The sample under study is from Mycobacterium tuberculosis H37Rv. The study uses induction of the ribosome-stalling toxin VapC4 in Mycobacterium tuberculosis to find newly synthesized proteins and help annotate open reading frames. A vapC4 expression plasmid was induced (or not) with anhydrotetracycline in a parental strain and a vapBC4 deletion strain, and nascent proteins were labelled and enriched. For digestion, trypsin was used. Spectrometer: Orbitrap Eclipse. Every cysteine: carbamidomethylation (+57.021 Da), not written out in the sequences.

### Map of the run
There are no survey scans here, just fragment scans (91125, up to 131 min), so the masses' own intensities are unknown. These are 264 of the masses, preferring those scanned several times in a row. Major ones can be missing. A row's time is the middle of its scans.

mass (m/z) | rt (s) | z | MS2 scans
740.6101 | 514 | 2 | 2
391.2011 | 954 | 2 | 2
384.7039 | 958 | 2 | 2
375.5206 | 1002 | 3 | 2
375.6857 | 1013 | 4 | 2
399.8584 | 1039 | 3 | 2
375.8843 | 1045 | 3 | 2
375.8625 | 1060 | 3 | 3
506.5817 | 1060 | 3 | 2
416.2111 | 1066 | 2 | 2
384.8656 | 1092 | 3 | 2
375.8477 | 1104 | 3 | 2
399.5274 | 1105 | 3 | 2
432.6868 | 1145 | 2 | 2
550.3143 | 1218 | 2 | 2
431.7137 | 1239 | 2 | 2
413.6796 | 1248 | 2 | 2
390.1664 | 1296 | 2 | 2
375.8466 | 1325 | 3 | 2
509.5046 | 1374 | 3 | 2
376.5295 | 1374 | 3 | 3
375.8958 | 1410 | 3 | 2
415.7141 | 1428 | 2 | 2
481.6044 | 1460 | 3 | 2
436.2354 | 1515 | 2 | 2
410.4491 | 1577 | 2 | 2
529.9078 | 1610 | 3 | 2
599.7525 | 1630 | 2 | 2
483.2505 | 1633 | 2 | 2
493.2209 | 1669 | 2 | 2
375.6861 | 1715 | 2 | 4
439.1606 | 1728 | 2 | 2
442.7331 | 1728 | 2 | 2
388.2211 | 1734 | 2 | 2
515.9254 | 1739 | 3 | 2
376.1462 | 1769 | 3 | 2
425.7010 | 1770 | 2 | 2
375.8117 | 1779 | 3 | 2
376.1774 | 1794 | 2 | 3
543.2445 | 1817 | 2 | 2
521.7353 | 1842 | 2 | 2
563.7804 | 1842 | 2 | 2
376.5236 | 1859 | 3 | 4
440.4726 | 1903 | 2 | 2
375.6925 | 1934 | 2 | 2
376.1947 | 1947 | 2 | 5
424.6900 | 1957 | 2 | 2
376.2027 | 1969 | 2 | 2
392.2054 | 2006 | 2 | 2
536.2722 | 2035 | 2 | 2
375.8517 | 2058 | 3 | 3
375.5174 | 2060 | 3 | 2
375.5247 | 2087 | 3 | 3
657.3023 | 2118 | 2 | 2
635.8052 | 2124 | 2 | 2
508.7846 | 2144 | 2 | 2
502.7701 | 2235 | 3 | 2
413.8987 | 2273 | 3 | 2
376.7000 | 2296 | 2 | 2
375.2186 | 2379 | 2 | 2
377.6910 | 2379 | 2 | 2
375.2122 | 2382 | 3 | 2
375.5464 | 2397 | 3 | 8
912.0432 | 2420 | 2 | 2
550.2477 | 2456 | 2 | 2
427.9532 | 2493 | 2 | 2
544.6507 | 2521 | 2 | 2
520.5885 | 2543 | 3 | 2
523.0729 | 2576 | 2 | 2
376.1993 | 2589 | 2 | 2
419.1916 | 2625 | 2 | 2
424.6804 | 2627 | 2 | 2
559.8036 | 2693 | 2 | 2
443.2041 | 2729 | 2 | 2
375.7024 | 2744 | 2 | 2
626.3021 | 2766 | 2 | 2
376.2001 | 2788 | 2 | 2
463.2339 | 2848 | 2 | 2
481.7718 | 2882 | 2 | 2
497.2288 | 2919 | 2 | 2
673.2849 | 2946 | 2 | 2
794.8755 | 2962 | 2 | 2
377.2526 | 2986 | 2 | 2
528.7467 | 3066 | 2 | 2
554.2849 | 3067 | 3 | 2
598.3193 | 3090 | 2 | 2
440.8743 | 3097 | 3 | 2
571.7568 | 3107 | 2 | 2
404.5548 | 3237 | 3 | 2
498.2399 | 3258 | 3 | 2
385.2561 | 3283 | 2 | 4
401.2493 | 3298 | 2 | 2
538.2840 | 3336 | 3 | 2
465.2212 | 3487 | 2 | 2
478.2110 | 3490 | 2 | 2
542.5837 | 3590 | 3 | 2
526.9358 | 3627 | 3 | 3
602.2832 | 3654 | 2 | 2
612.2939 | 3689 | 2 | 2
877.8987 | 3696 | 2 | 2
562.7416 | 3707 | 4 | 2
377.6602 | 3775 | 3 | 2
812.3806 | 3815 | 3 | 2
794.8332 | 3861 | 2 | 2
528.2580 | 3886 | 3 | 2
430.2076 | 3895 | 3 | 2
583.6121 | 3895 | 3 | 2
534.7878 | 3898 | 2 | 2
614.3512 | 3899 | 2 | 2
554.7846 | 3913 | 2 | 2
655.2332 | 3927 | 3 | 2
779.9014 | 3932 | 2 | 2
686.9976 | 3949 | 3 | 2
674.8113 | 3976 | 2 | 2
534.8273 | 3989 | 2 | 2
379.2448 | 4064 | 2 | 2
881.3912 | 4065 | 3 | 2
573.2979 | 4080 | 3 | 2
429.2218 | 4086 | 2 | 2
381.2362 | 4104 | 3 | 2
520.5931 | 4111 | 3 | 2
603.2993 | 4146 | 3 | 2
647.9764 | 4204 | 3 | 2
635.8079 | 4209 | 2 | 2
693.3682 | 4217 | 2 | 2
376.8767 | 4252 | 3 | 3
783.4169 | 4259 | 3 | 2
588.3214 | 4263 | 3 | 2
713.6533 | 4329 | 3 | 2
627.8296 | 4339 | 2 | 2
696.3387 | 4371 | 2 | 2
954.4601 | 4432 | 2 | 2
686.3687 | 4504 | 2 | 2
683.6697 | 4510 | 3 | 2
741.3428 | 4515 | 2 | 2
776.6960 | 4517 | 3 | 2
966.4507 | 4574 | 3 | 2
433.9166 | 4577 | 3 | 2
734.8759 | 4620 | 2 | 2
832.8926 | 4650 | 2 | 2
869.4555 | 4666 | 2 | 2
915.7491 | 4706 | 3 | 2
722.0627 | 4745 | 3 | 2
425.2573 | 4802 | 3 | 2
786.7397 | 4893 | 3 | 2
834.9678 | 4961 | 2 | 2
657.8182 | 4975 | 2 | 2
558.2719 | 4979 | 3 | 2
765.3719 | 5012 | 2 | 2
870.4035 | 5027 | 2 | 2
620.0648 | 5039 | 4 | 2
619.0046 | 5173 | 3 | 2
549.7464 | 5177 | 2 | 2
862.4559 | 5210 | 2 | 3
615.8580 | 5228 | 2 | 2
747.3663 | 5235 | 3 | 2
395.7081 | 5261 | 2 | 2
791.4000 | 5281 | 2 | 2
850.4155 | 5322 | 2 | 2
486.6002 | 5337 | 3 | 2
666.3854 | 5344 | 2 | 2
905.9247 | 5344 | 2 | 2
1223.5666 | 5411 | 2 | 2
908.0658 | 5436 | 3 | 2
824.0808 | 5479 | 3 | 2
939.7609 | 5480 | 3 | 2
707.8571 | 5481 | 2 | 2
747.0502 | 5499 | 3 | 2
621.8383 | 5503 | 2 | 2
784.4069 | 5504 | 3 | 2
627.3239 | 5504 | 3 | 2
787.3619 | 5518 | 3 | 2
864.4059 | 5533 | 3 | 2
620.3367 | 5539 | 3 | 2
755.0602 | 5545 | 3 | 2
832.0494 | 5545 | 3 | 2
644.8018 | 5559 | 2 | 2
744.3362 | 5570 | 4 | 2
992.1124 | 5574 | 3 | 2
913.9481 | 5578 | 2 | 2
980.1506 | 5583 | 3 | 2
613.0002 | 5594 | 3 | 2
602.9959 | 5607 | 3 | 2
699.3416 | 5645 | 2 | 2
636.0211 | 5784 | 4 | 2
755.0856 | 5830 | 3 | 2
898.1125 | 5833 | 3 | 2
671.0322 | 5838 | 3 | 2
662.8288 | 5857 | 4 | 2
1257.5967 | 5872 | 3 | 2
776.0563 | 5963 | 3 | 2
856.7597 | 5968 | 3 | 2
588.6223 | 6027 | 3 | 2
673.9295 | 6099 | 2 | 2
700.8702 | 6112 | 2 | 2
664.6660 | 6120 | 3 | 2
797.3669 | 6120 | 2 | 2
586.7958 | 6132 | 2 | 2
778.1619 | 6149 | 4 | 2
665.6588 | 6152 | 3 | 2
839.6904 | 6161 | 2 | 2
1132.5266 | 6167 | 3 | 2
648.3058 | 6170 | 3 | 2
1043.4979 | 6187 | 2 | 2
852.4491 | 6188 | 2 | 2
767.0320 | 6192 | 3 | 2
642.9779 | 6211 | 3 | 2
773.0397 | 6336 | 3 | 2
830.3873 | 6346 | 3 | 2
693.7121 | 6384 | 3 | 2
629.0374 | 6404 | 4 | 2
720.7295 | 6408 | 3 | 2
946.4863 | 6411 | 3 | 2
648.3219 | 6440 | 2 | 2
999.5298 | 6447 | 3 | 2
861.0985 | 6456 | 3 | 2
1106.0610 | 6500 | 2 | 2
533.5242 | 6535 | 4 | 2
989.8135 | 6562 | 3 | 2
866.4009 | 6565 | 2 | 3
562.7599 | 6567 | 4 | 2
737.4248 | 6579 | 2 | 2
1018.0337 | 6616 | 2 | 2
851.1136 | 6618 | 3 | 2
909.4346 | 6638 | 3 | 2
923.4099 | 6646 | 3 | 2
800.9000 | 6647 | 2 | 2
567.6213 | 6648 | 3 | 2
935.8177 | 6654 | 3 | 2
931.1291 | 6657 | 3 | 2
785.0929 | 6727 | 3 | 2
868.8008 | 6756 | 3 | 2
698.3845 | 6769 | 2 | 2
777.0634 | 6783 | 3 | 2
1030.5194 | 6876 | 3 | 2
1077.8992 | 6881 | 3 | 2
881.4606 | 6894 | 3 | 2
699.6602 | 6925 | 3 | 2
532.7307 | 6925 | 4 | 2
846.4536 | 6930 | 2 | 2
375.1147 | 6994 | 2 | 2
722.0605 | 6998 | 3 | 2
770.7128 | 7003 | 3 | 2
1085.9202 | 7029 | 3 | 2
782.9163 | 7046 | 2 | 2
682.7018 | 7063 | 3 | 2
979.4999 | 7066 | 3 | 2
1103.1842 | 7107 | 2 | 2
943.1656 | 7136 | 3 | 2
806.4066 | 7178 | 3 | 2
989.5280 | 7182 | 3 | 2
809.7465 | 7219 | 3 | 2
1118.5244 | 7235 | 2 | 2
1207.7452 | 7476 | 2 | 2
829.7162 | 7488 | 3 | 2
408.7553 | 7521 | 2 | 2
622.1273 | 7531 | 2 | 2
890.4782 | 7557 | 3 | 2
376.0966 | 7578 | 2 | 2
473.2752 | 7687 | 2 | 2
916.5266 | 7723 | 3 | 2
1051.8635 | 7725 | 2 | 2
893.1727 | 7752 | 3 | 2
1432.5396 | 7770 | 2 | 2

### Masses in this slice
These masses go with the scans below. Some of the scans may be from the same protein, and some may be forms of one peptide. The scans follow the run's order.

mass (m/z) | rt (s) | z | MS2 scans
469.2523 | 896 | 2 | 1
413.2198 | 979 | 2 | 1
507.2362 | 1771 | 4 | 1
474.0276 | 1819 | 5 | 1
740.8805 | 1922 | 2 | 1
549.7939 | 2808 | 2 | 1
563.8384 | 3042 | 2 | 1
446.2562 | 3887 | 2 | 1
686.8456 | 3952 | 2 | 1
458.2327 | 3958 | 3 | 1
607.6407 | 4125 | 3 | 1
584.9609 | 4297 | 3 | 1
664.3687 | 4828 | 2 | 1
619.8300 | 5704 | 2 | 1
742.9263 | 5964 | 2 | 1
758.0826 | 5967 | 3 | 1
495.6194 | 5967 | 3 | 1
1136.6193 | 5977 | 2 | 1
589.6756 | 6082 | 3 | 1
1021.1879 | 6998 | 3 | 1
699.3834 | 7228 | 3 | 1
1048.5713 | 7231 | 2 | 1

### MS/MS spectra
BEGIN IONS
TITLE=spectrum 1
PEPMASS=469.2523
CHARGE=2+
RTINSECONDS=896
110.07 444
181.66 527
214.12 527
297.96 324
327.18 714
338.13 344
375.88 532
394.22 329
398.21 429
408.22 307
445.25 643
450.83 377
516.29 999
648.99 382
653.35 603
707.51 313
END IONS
Peak annotations: 445.25 y5, 516.29 y6 +A, 653.35 y7 +H, 327.18 y7++, 398.21 y9++ +AA, 214.12 b3 +AAA, 110.07 H immonium
Candidates, best first:
1) AAAAHAAAAGR [firm]
Source protein: L-aspartate oxidase (nadB, P9WJJ9)

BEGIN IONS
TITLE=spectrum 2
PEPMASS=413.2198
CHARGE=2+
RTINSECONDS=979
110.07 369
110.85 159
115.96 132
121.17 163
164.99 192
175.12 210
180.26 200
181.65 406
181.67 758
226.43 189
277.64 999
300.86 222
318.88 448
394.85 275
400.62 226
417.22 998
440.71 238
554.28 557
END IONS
Peak annotations: 175.12 y1 +R, 417.22 y4 +GAN, 554.28 y5 +H, 277.64 y5++, 110.07 H immonium
Candidates, best first:
1) TGLHGANR [fair]
Source protein: L-aspartate oxidase (nadB, P9WJJ9), if the peptide is right

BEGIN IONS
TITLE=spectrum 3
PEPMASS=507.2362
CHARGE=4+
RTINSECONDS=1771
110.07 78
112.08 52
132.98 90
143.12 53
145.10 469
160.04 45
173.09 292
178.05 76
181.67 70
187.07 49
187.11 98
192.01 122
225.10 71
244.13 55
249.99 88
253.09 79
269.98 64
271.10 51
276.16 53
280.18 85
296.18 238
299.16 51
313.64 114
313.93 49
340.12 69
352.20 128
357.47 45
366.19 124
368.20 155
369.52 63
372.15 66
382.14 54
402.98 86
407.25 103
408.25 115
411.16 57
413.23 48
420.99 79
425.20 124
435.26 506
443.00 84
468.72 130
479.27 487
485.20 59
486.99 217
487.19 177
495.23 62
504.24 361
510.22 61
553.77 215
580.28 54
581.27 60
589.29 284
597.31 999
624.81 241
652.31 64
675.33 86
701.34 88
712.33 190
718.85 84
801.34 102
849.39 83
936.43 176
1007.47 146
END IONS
Peak annotations: 276.16 y2 +TR, 413.23 y3 +H, 597.31 y5 +PS, 299.16 y5++, 712.33 y6 +D, 849.39 y7 +H, 425.20 y7++, 936.43 y8 +S, 468.72 y8++, 1007.47 y9 +A, 504.24 y9++, 553.77 y10++ +V, 369.52 y10+++, 589.29 y11++ +A, 624.81 y12++ +A, 675.33 y13++ +T, 718.85 y14++ +S, 173.09 b2 +TA, 580.28 y5-NH3, 495.23 y9-H2O++, 485.20 b6-H2O, 145.10 a2, 187.07 internal EG, 225.10 internal SH, 244.13 internal TAA, 253.09 internal HD, 340.12 internal SHD, 411.16 internal ASHD, 110.07 H immonium
Candidates, best first:
1) TAEGSGSSTAAVASHDPSHTR [firm]
Source protein: Fructose-1,6-bisphosphatase class 2 (glpX, P9WN21)

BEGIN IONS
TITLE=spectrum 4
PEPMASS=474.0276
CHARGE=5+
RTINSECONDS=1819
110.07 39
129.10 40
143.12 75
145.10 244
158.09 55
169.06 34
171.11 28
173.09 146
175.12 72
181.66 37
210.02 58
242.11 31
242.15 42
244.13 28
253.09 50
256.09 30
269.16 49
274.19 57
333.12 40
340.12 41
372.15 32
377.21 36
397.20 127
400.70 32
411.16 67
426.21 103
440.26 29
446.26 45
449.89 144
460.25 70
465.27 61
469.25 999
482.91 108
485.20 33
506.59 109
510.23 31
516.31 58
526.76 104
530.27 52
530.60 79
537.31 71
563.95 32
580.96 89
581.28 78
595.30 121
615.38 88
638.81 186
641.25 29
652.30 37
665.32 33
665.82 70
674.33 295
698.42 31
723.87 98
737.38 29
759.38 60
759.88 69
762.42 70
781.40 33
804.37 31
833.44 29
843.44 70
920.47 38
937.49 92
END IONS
Against scan 3, the neutral mass is about 340.19 Da heavier. Shared peaks include scan 3's b2. Shifted by that mass, divided by the ion's charge: that scan's y5 to 937.49 (y8 here), y5++ to 469.25 (y8++ here), y7++ to 595.30 (y10++ here), y8++ to 638.81 (y11++ here), y9++ to 674.33 (y12++ here).
Peak annotations: 175.12 y1 +R, 377.21 y6++, 937.49 y8 +PS, 469.25 y8++, 526.76 y9++ +D, 595.30 y10++ +H, 397.20 y10+++, 638.81 y11++ +S, 426.21 y11+++, 674.33 y12++ +A, 449.89 y12+++, 723.87 y13++ +V, 482.91 y13+++, 759.38 y14++ +A, 506.59 y14+++, 530.27 y15+++ +A, 563.95 y16+++ +T, 173.09 b2 +TA, 158.09 y1-NH3, 920.47 y8-NH3, 460.25 y8-H2O++, 665.32 y12-H2O++, 665.82 y12-NH3++, 485.20 b6-H2O, 145.10 a2, 143.12 internal AV-CO, 171.11 internal AV, 242.15 internal AAV, 244.13 internal TAA, 253.09 internal HD, 340.12 internal SHD, 411.16 internal ASHD, 110.07 H immonium, 530.60 y15+++ isotope, 759.88 y14++ isotope
Candidates, best first:
1) TAEGSGSSTAAVASHDPSHTRPSR [firm]
Source protein: Fructose-1,6-bisphosphatase class 2 (glpX, P9WN21)

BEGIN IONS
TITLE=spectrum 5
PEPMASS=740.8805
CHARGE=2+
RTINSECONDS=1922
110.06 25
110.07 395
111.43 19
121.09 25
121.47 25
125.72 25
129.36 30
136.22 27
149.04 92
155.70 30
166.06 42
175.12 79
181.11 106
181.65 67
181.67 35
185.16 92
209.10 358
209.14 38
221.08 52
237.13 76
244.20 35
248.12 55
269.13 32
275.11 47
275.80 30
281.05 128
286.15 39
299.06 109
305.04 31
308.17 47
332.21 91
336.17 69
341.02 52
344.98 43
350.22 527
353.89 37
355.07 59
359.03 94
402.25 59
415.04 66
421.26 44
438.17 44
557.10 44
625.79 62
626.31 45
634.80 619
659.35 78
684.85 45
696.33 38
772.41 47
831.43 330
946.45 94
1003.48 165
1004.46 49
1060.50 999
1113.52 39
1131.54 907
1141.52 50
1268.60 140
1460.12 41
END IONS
Peak annotations: 175.12 y1 +R, 402.25 y3 +VQ, 659.35 y6 +GAE, 831.43 y8 +AT, 946.45 y9 +D, 1003.48 y10 +G, 1060.50 y11 +G, 1131.54 y12 +A, 1268.60 y13 +H, 634.80 y13++, 350.22 b3 +IVH, 421.26 b4 +A, 286.15 y2-NH3, 1113.52 y12-H2O, 332.21 b3-H2O, 185.16 a2, 181.11 internal HA-CO, 209.10 internal HA, 209.14 internal VH-CO, 237.13 internal VH, 110.07 H immonium
Candidates, best first:
1) IVHAGGDATGAEVQR [firm]
Source protein: L-aspartate oxidase (nadB, P9WJJ9)

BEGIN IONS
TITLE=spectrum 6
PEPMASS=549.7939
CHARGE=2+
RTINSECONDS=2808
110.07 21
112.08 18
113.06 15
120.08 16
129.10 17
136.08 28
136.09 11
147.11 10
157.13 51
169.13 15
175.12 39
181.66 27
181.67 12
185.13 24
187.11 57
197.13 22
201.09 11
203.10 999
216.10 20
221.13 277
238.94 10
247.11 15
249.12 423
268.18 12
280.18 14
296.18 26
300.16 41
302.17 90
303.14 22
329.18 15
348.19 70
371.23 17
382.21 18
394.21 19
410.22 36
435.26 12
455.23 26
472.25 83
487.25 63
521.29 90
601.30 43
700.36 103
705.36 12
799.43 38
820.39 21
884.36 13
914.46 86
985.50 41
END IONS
Peak annotations: 175.12 y1 +R, 472.25 y4 +PAE, 601.30 y5 +E, 700.36 y6 +V, 799.43 y7 +V, 914.46 y8 +D, 985.50 y9 +A, 185.13 b2 +IA, 300.16 b3 +D, 455.23 y4-NH3, 157.13 a2
Candidates, best first:
1) IADVVEPAER [firm]
Source protein: Uncharacterized HTH-type transcriptional regulator Rv1255c (Rv1255c, P9WMD5)

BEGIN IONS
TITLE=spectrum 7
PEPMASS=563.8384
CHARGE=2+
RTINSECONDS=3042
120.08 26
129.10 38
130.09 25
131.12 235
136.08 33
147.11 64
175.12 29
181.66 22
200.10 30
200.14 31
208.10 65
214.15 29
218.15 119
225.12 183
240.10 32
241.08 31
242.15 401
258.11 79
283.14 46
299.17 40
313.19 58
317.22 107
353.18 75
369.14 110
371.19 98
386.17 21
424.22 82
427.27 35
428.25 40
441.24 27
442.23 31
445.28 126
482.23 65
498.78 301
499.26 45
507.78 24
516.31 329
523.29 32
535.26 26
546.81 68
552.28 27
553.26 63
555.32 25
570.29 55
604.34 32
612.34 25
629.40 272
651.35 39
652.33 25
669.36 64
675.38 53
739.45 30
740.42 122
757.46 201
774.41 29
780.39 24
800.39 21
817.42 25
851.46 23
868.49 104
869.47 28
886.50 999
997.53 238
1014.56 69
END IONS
Peak annotations: 175.12 y1 +R, 242.15 b3 +LGA, 313.19 b4 +A, 441.24 b5 +Q, 570.29 b6 +E, 868.49 y7-NH3, 498.78 y9-NH3++, 424.22 b5-NH3, 552.28 b6-H2O, 553.26 b6-NH3, 214.15 a3, 555.32 parent-NH3++, 200.10 internal GAA
Candidates, best first:
1) LGAAQERLLR [firm]
Source protein: Uncharacterized protein (ERS007657_02206, A0A654U1G9)
Probable second peptide in the scan: LQEQLAQVAK (2+), giving 147.11 y1, 218.15 y2, 317.22 y3, 371.19 b3, 445.28 y4, 516.31 y5, 629.40 y6, 757.46 y7, 886.50 y8, 1014.56 y9

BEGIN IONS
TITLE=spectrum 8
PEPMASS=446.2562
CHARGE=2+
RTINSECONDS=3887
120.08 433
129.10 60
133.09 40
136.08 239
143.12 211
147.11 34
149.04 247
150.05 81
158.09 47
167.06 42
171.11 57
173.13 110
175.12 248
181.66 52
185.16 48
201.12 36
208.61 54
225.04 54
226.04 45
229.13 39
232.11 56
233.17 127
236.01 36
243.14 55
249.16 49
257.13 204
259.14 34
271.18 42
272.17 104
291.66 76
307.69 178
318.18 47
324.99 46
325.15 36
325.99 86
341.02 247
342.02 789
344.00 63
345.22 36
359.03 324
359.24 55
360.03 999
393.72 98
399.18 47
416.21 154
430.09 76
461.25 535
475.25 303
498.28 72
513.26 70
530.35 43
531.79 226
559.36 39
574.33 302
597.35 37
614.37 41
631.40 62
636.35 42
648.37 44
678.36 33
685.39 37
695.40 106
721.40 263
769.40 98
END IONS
Peak annotations: 175.12 y1 +R, 461.25 y4 +GQT, 574.33 y5 +L, 721.40 y6 +F, 171.11 b2 +GL, 318.18 b3 +F, 158.09 y1-NH3, 259.14 y2-NH3, 143.12 a2, 120.08 F immonium
Candidates, best first:
1) GLFLGQTR [firm]
Source protein: Probable O-antigen/lipopolysaccharide transport ATP-binding protein ABC transporter RfbE (rfbE, P72047)

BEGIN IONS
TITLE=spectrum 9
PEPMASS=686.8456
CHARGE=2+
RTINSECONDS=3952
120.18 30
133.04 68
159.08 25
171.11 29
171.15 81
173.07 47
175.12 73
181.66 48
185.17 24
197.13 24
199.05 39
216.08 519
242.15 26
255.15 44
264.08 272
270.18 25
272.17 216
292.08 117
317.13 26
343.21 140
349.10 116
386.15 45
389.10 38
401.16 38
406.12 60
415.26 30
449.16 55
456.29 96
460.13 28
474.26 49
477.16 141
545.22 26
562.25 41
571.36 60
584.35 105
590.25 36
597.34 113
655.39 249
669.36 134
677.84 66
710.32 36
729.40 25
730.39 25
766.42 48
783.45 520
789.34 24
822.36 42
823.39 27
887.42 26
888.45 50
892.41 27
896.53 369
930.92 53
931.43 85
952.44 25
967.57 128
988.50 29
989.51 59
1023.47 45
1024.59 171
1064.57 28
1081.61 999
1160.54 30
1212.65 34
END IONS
Peak annotations: 175.12 y1 +R, 272.17 y2 +P, 343.21 y3 +A, 456.29 y4 +L, 584.35 y5 +Q, 655.39 y6 +A, 783.45 y7 +Q, 896.53 y8 +I, 967.57 y9 +A, 1024.59 y10 +G, 1081.61 y11 +G, 1212.65 y12 +M, 292.08 b2 +CM, 349.10 b3 +G, 406.12 b4 +G, 477.16 b5 +A, 590.25 b6 +I, 789.34 b8 +QA, 255.15 y2-NH3, 766.42 y7-NH3, 133.04 a1, 264.08 a2, 449.16 a5, 562.25 a6, 677.84 parent-H2O++, 242.15 internal IQ, 317.13 internal MGGA
Candidates, best first:
1) CMGGAIQAQLAPR [firm]
Source protein: Fructose-1,6-bisphosphatase class 2 (glpX, P9WN21)

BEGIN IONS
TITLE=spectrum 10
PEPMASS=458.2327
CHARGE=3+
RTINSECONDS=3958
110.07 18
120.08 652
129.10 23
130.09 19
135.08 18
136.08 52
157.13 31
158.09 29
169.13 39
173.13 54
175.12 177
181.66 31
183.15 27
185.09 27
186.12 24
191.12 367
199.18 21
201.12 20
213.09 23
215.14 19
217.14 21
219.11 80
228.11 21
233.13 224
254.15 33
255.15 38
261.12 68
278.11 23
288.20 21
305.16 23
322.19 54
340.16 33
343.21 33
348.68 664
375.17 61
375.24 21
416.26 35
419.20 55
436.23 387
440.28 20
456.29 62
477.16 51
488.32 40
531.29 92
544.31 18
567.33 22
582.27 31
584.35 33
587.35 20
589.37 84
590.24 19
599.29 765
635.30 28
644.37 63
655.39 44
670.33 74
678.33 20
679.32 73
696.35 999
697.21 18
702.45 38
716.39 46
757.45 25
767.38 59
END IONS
Same neutral mass as scan 9, at another charge and at about the same time. Shared peaks include that scan's b5, b6, y1, y3, y4, y5 and y6.
Peak annotations: 175.12 y1 +R, 343.21 y3 +AP, 456.29 y4 +L, 584.35 y5 +Q, 655.39 y6 +A, 477.16 b5, 590.24 b6 +I, 158.09 y1-NH3, 255.15 y2-NH3, 567.33 y5-NH3
Candidates, best first:
1) CMGGAIQAQLAPR [good]
Source protein: Fructose-1,6-bisphosphatase class 2 (glpX, P9WN21)
Probable second peptide in the scan: FAPYNFR (2+), giving 219.11 b2, 322.19 y2, 436.23 y3, 599.29 y4, 696.35 y5, 767.38 y6

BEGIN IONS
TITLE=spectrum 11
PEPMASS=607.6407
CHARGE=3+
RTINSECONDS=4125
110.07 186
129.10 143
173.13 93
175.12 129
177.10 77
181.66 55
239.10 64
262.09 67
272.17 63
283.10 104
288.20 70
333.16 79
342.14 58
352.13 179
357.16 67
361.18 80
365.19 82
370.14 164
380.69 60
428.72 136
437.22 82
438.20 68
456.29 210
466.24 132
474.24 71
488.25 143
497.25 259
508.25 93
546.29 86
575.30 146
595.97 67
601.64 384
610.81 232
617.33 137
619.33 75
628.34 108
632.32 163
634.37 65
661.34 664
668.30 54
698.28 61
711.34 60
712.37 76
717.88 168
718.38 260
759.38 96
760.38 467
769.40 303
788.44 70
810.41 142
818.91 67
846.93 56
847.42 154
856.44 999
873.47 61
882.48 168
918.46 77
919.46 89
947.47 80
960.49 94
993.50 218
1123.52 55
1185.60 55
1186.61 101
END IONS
Peak annotations: 175.12 y1 +R, 272.17 y2 +P, 456.29 y4 +LA, 628.34 y6 +GD, 759.38 y7 +M, 856.44 y8 +P, 428.72 y8++, 993.50 y9 +H, 497.25 y9++, 575.30 y11++ +GV, 610.81 y12++ +A, 661.34 y13++ +T, 717.88 y14++ +I, 846.93 y17++ +GNS, 488.25 y9-H2O++, 283.10 b3-NH3, 370.14 b4-NH3, 711.34 b8-H2O, 810.41 b9-H2O, 947.47 b10-H2O, 474.24 b10-H2O++, 601.64 parent-H2O+++, 365.19 internal AGVH, 110.07 H immonium, 718.38 y14++ isotope
Candidates, best first:
1) QGNSITAGVHPMGDLAPR [firm]
Source protein: L-aspartate oxidase (nadB, P9WJJ9)

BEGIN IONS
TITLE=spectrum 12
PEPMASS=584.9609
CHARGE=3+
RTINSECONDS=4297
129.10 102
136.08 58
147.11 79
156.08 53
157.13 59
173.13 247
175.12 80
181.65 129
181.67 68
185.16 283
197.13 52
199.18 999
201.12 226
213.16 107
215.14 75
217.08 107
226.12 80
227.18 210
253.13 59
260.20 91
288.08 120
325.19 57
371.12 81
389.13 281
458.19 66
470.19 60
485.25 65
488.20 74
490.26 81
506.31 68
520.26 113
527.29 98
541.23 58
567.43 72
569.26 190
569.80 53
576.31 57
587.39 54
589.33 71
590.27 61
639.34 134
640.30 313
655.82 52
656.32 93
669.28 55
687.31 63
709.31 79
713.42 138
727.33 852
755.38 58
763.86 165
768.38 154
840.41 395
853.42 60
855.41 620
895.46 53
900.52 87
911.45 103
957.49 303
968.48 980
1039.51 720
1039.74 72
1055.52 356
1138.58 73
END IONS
Peak annotations: 156.08 y1 +H, 253.13 y2 +P, 569.26 y4 +CR, 640.30 y5 +A, 727.33 y6 +S, 840.41 y7 +I, 911.45 y8 +A, 968.48 y9 +G, 1039.51 y10 +A, 520.26 y10++, 1138.58 y11 +V, 569.80 y11++, 655.82 y13++ +GD, 763.86 y15++ +TD, 227.18 b2 +LI, 709.31 y6-H2O, 895.46 b10-H2O, 199.18 a2, 173.13 internal IS-CO, 197.13 internal IT-H2O, 201.12 internal IS, 215.14 internal IT, 217.08 internal TD, 288.08 internal DGD, 389.13 internal TDGD
Candidates, best first:
1) LITDGDVAGAISACRPH [firm]
Source protein: Fructose-1,6-bisphosphatase class 2 (glpX, P9WN21)

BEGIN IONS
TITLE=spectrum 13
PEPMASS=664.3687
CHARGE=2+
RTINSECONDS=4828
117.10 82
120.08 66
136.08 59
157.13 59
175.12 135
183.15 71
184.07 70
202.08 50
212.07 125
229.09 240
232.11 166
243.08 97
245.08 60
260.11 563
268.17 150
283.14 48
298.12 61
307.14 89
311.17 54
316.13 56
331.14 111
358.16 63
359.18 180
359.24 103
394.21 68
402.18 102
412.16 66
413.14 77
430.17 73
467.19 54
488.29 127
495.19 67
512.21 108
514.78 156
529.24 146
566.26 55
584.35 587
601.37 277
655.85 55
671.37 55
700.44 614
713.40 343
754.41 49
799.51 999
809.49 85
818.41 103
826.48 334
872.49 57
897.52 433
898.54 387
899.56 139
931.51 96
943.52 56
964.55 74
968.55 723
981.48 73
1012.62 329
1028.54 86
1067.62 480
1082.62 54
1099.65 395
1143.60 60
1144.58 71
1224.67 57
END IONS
Peak annotations: 175.12 y1 +R, 359.24 y3 +AL, 488.29 y4 +E, 601.37 y5 +I, 700.44 y6 +V, 799.51 y7 +V, 1012.62 y9 +NV, 1099.65 y10 +S, 229.09 b2 +NN, 316.13 b3 +S, 430.17 b4 +N, 529.24 b5 +V, 1082.62 y10-NH3, 212.07 b2-NH3, 298.12 b3-H2O, 412.16 b4-H2O, 413.14 b4-NH3, 512.21 b5-NH3, 655.85 parent-NH3++
Candidates, best first:
1) NNSNVVVIEALR [firm]
Source protein: Probable O-antigen/lipopolysaccharide transport ATP-binding protein ABC transporter RfbE (rfbE, P72047)
Probable second peptide in the scan: VCVAALEPAAGLR (2+), giving 260.11 b2, 359.18 b3, 584.35 y6, 713.40 y7, 826.48 y8, 897.52 y9, 968.55 y10, 1067.62 y11

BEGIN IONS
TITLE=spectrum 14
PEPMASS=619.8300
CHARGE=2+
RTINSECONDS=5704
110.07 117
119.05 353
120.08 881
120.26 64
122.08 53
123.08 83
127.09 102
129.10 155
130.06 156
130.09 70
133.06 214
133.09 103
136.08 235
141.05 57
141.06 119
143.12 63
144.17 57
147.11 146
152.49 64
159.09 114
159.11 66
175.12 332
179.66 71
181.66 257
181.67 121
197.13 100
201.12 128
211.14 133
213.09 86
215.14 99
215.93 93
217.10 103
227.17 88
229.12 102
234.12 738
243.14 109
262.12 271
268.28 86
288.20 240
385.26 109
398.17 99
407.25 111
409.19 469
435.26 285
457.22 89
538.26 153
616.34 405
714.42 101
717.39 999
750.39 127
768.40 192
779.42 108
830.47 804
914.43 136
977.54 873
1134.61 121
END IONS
Peak annotations: 175.12 y1 +R, 288.20 y2 +L, 616.34 y6, 717.39 y7 +T, 830.47 y8 +L, 977.54 y9 +F, 262.12 b2 +NF, 409.19 b3 +F, 234.12 a2, 197.13 internal LT-H2O, 215.14 internal LT, 243.14 internal EL, 120.08 F immonium
Candidates, best first:
1) NFFLTGAAELR [firm]
Source protein: Linear primary-alkylsulfatase (Rv3762c, O69728)

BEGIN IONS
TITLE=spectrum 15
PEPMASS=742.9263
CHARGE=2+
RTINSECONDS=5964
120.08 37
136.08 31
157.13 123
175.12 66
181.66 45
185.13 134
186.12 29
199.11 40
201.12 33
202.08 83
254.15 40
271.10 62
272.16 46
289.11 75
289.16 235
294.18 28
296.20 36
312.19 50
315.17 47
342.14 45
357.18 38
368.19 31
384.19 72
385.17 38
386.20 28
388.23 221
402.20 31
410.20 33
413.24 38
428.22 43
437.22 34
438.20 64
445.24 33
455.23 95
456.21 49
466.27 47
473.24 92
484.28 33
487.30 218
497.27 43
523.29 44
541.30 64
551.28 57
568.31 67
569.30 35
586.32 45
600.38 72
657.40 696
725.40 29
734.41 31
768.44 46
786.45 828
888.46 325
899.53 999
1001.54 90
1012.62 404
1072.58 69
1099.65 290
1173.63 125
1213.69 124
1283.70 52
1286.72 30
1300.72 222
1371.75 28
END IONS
Peak annotations: 175.12 y1 +R, 289.16 y3 +GG, 388.23 y4 +V, 487.30 y5 +V, 600.38 y6 +L, 657.40 y7 +G, 786.45 y8 +E, 899.53 y9 +L, 1012.62 y10 +L, 1099.65 y11 +S, 1213.69 y12 +N, 1300.72 y13 +S, 1371.75 y14 +A, 185.13 b2 +LA, 272.16 b3 +S, 386.20 b4 +N, 473.24 b5 +S, 586.32 b6 +L, 768.44 y8-H2O, 1283.70 y13-NH3, 254.15 b3-H2O, 368.19 b4-H2O, 455.23 b5-H2O, 456.21 b5-NH3, 568.31 b6-H2O, 569.30 b6-NH3, 157.13 a2, 445.24 a5, 734.41 parent-NH3++, 201.12 internal SL, 202.08 internal SN, 271.10 internal SNS-H2O, 289.11 internal SNS, 315.17 internal NSL, 402.20 internal SNSL, 413.24 internal LLEG
Candidates, best first:
1) LASNSLLEGLVVGGR [firm]
Source protein: L-aspartate oxidase (nadB, P9WJJ9)

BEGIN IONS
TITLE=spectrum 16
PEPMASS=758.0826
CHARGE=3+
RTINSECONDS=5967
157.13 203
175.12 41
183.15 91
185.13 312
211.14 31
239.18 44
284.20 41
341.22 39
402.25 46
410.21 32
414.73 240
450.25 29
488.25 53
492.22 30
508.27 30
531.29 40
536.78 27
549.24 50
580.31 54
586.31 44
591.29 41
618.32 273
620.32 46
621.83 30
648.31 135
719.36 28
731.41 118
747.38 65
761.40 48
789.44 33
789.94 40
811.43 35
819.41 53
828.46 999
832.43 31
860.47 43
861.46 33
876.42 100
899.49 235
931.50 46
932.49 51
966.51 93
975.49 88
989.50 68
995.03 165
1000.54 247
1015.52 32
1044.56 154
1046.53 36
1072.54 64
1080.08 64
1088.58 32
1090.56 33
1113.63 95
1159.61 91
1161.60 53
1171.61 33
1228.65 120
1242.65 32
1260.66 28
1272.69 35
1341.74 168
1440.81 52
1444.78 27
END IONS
Peak annotations: 175.12 y1 +R, 402.25 y3 +NI, 531.29 y4 +E, 618.32 y5 +S, 731.41 y6 +I, 828.46 y7 +P, 414.73 y7++, 899.49 y8 +A, 450.25 y8++, 1000.54 y9 +T, 1113.63 y10 +I, 1228.65 y11 +D, 1341.74 y12 +L, 1440.81 y13 +V, 789.44 y14++ +H, 860.47 y16++ +AA, 966.51 y18++ +PD, 995.03 y19++ +G, 1044.56 y20++ +V, 1080.08 y21++ +A, 185.13 b2 +IA, 284.20 b3 +V, 341.22 b4 +G, 832.43 b9, 931.50 b10 +V, 1159.61 b12 +LD, 580.31 b12++, 1272.69 b13 +I, 1444.78 b15 +TA, 811.43 y7-NH3, 157.13 a2, 183.15 internal PI-CO, 211.14 internal PI, 492.22 internal PDAAH, 591.29 internal PDAAHV, 789.94 y14++ isotope
Candidates, best first:
1) IAVGPDAAHVLDITAPISENIR [firm]
Source protein: Fructose-1,6-bisphosphatase class 2 (glpX, P9WN21)

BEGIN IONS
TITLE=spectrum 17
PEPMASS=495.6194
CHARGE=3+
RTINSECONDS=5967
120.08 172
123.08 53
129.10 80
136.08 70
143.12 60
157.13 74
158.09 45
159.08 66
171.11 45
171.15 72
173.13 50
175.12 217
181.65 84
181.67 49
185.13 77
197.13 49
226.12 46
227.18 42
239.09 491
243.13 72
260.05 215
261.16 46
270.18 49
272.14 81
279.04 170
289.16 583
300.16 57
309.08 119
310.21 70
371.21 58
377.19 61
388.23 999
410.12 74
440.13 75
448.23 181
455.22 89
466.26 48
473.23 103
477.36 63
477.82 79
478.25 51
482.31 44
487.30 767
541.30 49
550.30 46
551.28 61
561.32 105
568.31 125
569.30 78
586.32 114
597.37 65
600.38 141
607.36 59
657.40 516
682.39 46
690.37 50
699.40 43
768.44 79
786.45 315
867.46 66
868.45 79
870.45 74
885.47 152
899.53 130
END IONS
The same neutral mass as scan 15, at another charge and at about the same time. Shared peaks include that scan's y1, y3, y4, y5, y6, y7, y8 and y9.
Peak annotations: 175.12 y1 +R, 289.16 y3 +GG, 388.23 y4 +V, 487.30 y5 +V, 600.38 y6 +L, 657.40 y7 +G, 786.45 y8 +E, 899.53 y9 +L, 185.13 b2 +LA, 473.23 b5 +SNS, 586.32 b6 +L, 699.40 b7 +L, 885.47 b9 +EG, 158.09 y1-NH3, 272.14 y3-NH3, 371.21 y4-NH3, 768.44 y8-H2O, 455.22 b5-H2O, 568.31 b6-H2O, 867.46 b9-H2O, 157.13 a2, 143.12 internal GL-CO, 171.11 internal GL, 227.18 internal LL, 243.13 internal LE, 270.18 internal GLV, 300.16 internal LEG
Candidates, best first:
1) LASNSLLEGLVVGGR [firm]
Source protein: L-aspartate oxidase (nadB, P9WJJ9)

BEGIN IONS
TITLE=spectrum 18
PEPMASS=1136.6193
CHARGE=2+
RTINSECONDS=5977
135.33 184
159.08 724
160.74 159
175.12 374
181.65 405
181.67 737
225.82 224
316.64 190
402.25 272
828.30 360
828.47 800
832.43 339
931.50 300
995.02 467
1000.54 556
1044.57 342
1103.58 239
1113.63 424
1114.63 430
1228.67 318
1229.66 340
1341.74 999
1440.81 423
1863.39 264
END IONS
Same neutral mass as scan 16, at another charge and at about the same time. Shared peaks include that scan's y3, y7, y9, y10, y11, y12, y13 and y19++.
Peak annotations: 175.12 y1 +R, 402.25 y3 +NI, 828.47 y7, 1000.54 y9 +TA, 1113.63 y10 +I, 1228.67 y11 +D, 1341.74 y12 +L, 1440.81 y13 +V, 995.02 y19++, 832.43 b9, 931.50 b10 +V, 1114.63 y10 isotope
Candidates, best first:
1) IAVGPDAAHVLDITAPISENIR [good]
Source protein: Fructose-1,6-bisphosphatase class 2 (glpX, P9WN21)

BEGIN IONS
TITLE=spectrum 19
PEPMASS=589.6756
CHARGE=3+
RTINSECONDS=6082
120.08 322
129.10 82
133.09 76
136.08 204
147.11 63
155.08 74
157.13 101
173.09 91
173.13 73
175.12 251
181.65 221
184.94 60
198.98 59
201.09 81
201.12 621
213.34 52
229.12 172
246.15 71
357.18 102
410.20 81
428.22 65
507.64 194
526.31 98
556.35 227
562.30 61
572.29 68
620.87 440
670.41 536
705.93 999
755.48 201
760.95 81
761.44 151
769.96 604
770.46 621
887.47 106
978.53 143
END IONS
Peak annotations: 175.12 y1 +R, 755.48 y7, 556.35 y10++ +SLR, 620.87 y11++ +E, 670.41 y12++ +V, 705.93 y13++ +A, 769.96 y14++ +Q, 229.12 b2 +DL, 357.18 b3 +Q, 428.22 b4 +A, 760.95 y14-H2O++, 761.44 y14-NH3++, 201.12 a2, 770.46 y14++ isotope
Candidates, best first:
1) DLQAVESLRPILSAVR [good]
Source protein: Dihydroorotate dehydrogenase (quinone) (pyrD, P9WHL1)

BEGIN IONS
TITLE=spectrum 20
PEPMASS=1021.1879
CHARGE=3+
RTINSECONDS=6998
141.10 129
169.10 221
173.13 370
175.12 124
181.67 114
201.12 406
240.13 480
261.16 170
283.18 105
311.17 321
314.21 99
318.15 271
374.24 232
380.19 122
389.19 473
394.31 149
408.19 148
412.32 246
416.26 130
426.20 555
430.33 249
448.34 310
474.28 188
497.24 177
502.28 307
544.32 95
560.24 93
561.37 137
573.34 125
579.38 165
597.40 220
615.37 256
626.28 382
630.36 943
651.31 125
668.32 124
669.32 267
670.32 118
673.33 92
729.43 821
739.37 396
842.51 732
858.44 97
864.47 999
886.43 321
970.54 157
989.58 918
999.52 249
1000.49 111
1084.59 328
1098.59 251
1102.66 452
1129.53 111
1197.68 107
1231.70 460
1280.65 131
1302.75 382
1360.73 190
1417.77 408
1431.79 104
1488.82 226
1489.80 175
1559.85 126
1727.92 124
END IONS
Peak annotations: none made
Candidates, best first: no reliable match

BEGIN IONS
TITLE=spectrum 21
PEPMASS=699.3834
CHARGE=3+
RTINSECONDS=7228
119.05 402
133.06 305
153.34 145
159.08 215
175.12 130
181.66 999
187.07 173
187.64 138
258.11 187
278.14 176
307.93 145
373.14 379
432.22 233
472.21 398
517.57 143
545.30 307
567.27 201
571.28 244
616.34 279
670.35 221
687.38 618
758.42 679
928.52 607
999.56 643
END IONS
Peak annotations: 175.12 y1 +R, 432.22 y4 +AAD, 545.30 y5 +L, 616.34 y6 +A, 687.38 y7 +A, 758.42 y8 +A, 928.52 y10 +GL, 999.56 y11 +A, 187.07 b2 +DA, 258.11 b3 +A, 373.14 b4 +D, 472.21 b5 +V, 571.28 b6 +V, 670.35 b7 +V, 159.08 a2
Candidates, best first:
1) DAADVVVIGTGVAGLAAALAADR [firm]
Source protein: L-aspartate oxidase (nadB, P9WJJ9)

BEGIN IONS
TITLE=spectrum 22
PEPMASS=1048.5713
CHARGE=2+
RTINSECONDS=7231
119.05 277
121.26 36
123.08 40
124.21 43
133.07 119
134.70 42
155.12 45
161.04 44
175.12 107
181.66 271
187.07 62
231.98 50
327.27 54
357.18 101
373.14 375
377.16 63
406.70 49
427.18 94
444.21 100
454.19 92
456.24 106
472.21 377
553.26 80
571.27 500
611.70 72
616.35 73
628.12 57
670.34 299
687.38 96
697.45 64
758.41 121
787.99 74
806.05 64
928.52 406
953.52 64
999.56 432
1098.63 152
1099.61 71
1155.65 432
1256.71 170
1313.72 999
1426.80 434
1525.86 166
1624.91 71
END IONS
Same neutral mass as scan 21, at another charge and at about the same time. Shared peaks include that scan's b6, b7, y1, y6, y7, y8, y10 and y11.
Peak annotations: 175.12 y1 +R, 616.35 y6, 687.38 y7 +A, 758.41 y8 +A, 928.52 y10 +GL, 999.56 y11 +A, 1098.63 y12 +V, 1155.65 y13 +G, 1256.71 y14 +T, 1313.72 y15 +G, 1426.80 y16 +I, 1525.86 y17 +V, 187.07 b2 +DA, 373.14 b4 +AD, 472.21 b5 +V, 571.27 b6 +V, 670.34 b7 +V, 454.19 b5-H2O, 553.26 b6-H2O, 444.21 a5, 357.18 internal AADV
Candidates, best first:
1) DAADVVVIGTGVAGLAAALAADR [firm]
Source protein: L-aspartate oxidase (nadB, P9WJJ9)

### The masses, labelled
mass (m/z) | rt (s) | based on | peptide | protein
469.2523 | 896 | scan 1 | AAAAHAAAAGR | nadB
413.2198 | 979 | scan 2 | TGLHGANR (uncertain) | nadB, if the peptide is right
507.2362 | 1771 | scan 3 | TAEGSGSSTAAVASHDPSHTR | glpX
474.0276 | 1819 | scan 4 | TAEGSGSSTAAVASHDPSHTRPSR | glpX
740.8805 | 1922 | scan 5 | IVHAGGDATGAEVQR | nadB
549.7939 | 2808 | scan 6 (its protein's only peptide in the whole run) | IADVVEPAER | Rv1255c (rests on one peptide)
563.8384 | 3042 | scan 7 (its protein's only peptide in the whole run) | LGAAQERLLR | Uncharacterized protein (A0A654U1G9) (rests on one peptide)
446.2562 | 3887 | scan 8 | GLFLGQTR | rfbE
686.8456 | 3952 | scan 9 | CMGGAIQAQLAPR | glpX
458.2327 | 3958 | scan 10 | CMGGAIQAQLAPR | glpX
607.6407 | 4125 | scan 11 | QGNSITAGVHPMGDLAPR | nadB
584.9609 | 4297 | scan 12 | LITDGDVAGAISACRPH | glpX
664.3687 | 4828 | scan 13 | NNSNVVVIEALR | rfbE
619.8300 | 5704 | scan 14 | NFFLTGAAELR | Linear primary-alkylsulfatase (O69728)
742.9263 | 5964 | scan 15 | LASNSLLEGLVVGGR | nadB
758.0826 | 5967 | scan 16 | IAVGPDAAHVLDITAPISENIR | glpX
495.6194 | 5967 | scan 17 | LASNSLLEGLVVGGR | nadB
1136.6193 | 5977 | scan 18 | IAVGPDAAHVLDITAPISENIR | glpX
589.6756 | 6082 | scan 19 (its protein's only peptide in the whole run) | DLQAVESLRPILSAVR | pyrD (rests on one peptide)
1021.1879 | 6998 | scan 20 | unassigned | -
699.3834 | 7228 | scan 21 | DAADVVVIGTGVAGLAAALAADR | nadB
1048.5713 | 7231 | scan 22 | DAADVVVIGTGVAGLAAALAADR | nadB

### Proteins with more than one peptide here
- Scans 1, 5, 11, 15, 17, 21 and 22: 5 peptides of L-aspartate oxidase (nadB, P9WJJ9). These scans cover residues 8-30, 129-143, 264-281, 376-390 and 394-404 of its 527 residues. Scan 2 may belong here too.
- Scans 3, 4, 9, 10, 12, 16 and 18: 5 peptides of Fructose-1,6-bisphosphatase class 2 (glpX, P9WN21). These scans cover residues 2-25, 152-173, 212-228 and 252-264 of its 362 residues.
- Scans 8 and 13: 2 peptides of Probable O-antigen/lipopolysaccharide transport ATP-binding protein ABC transporter RfbE (rfbE, P72047). These scans cover residues 43-54 and 124-131 of its 273 residues.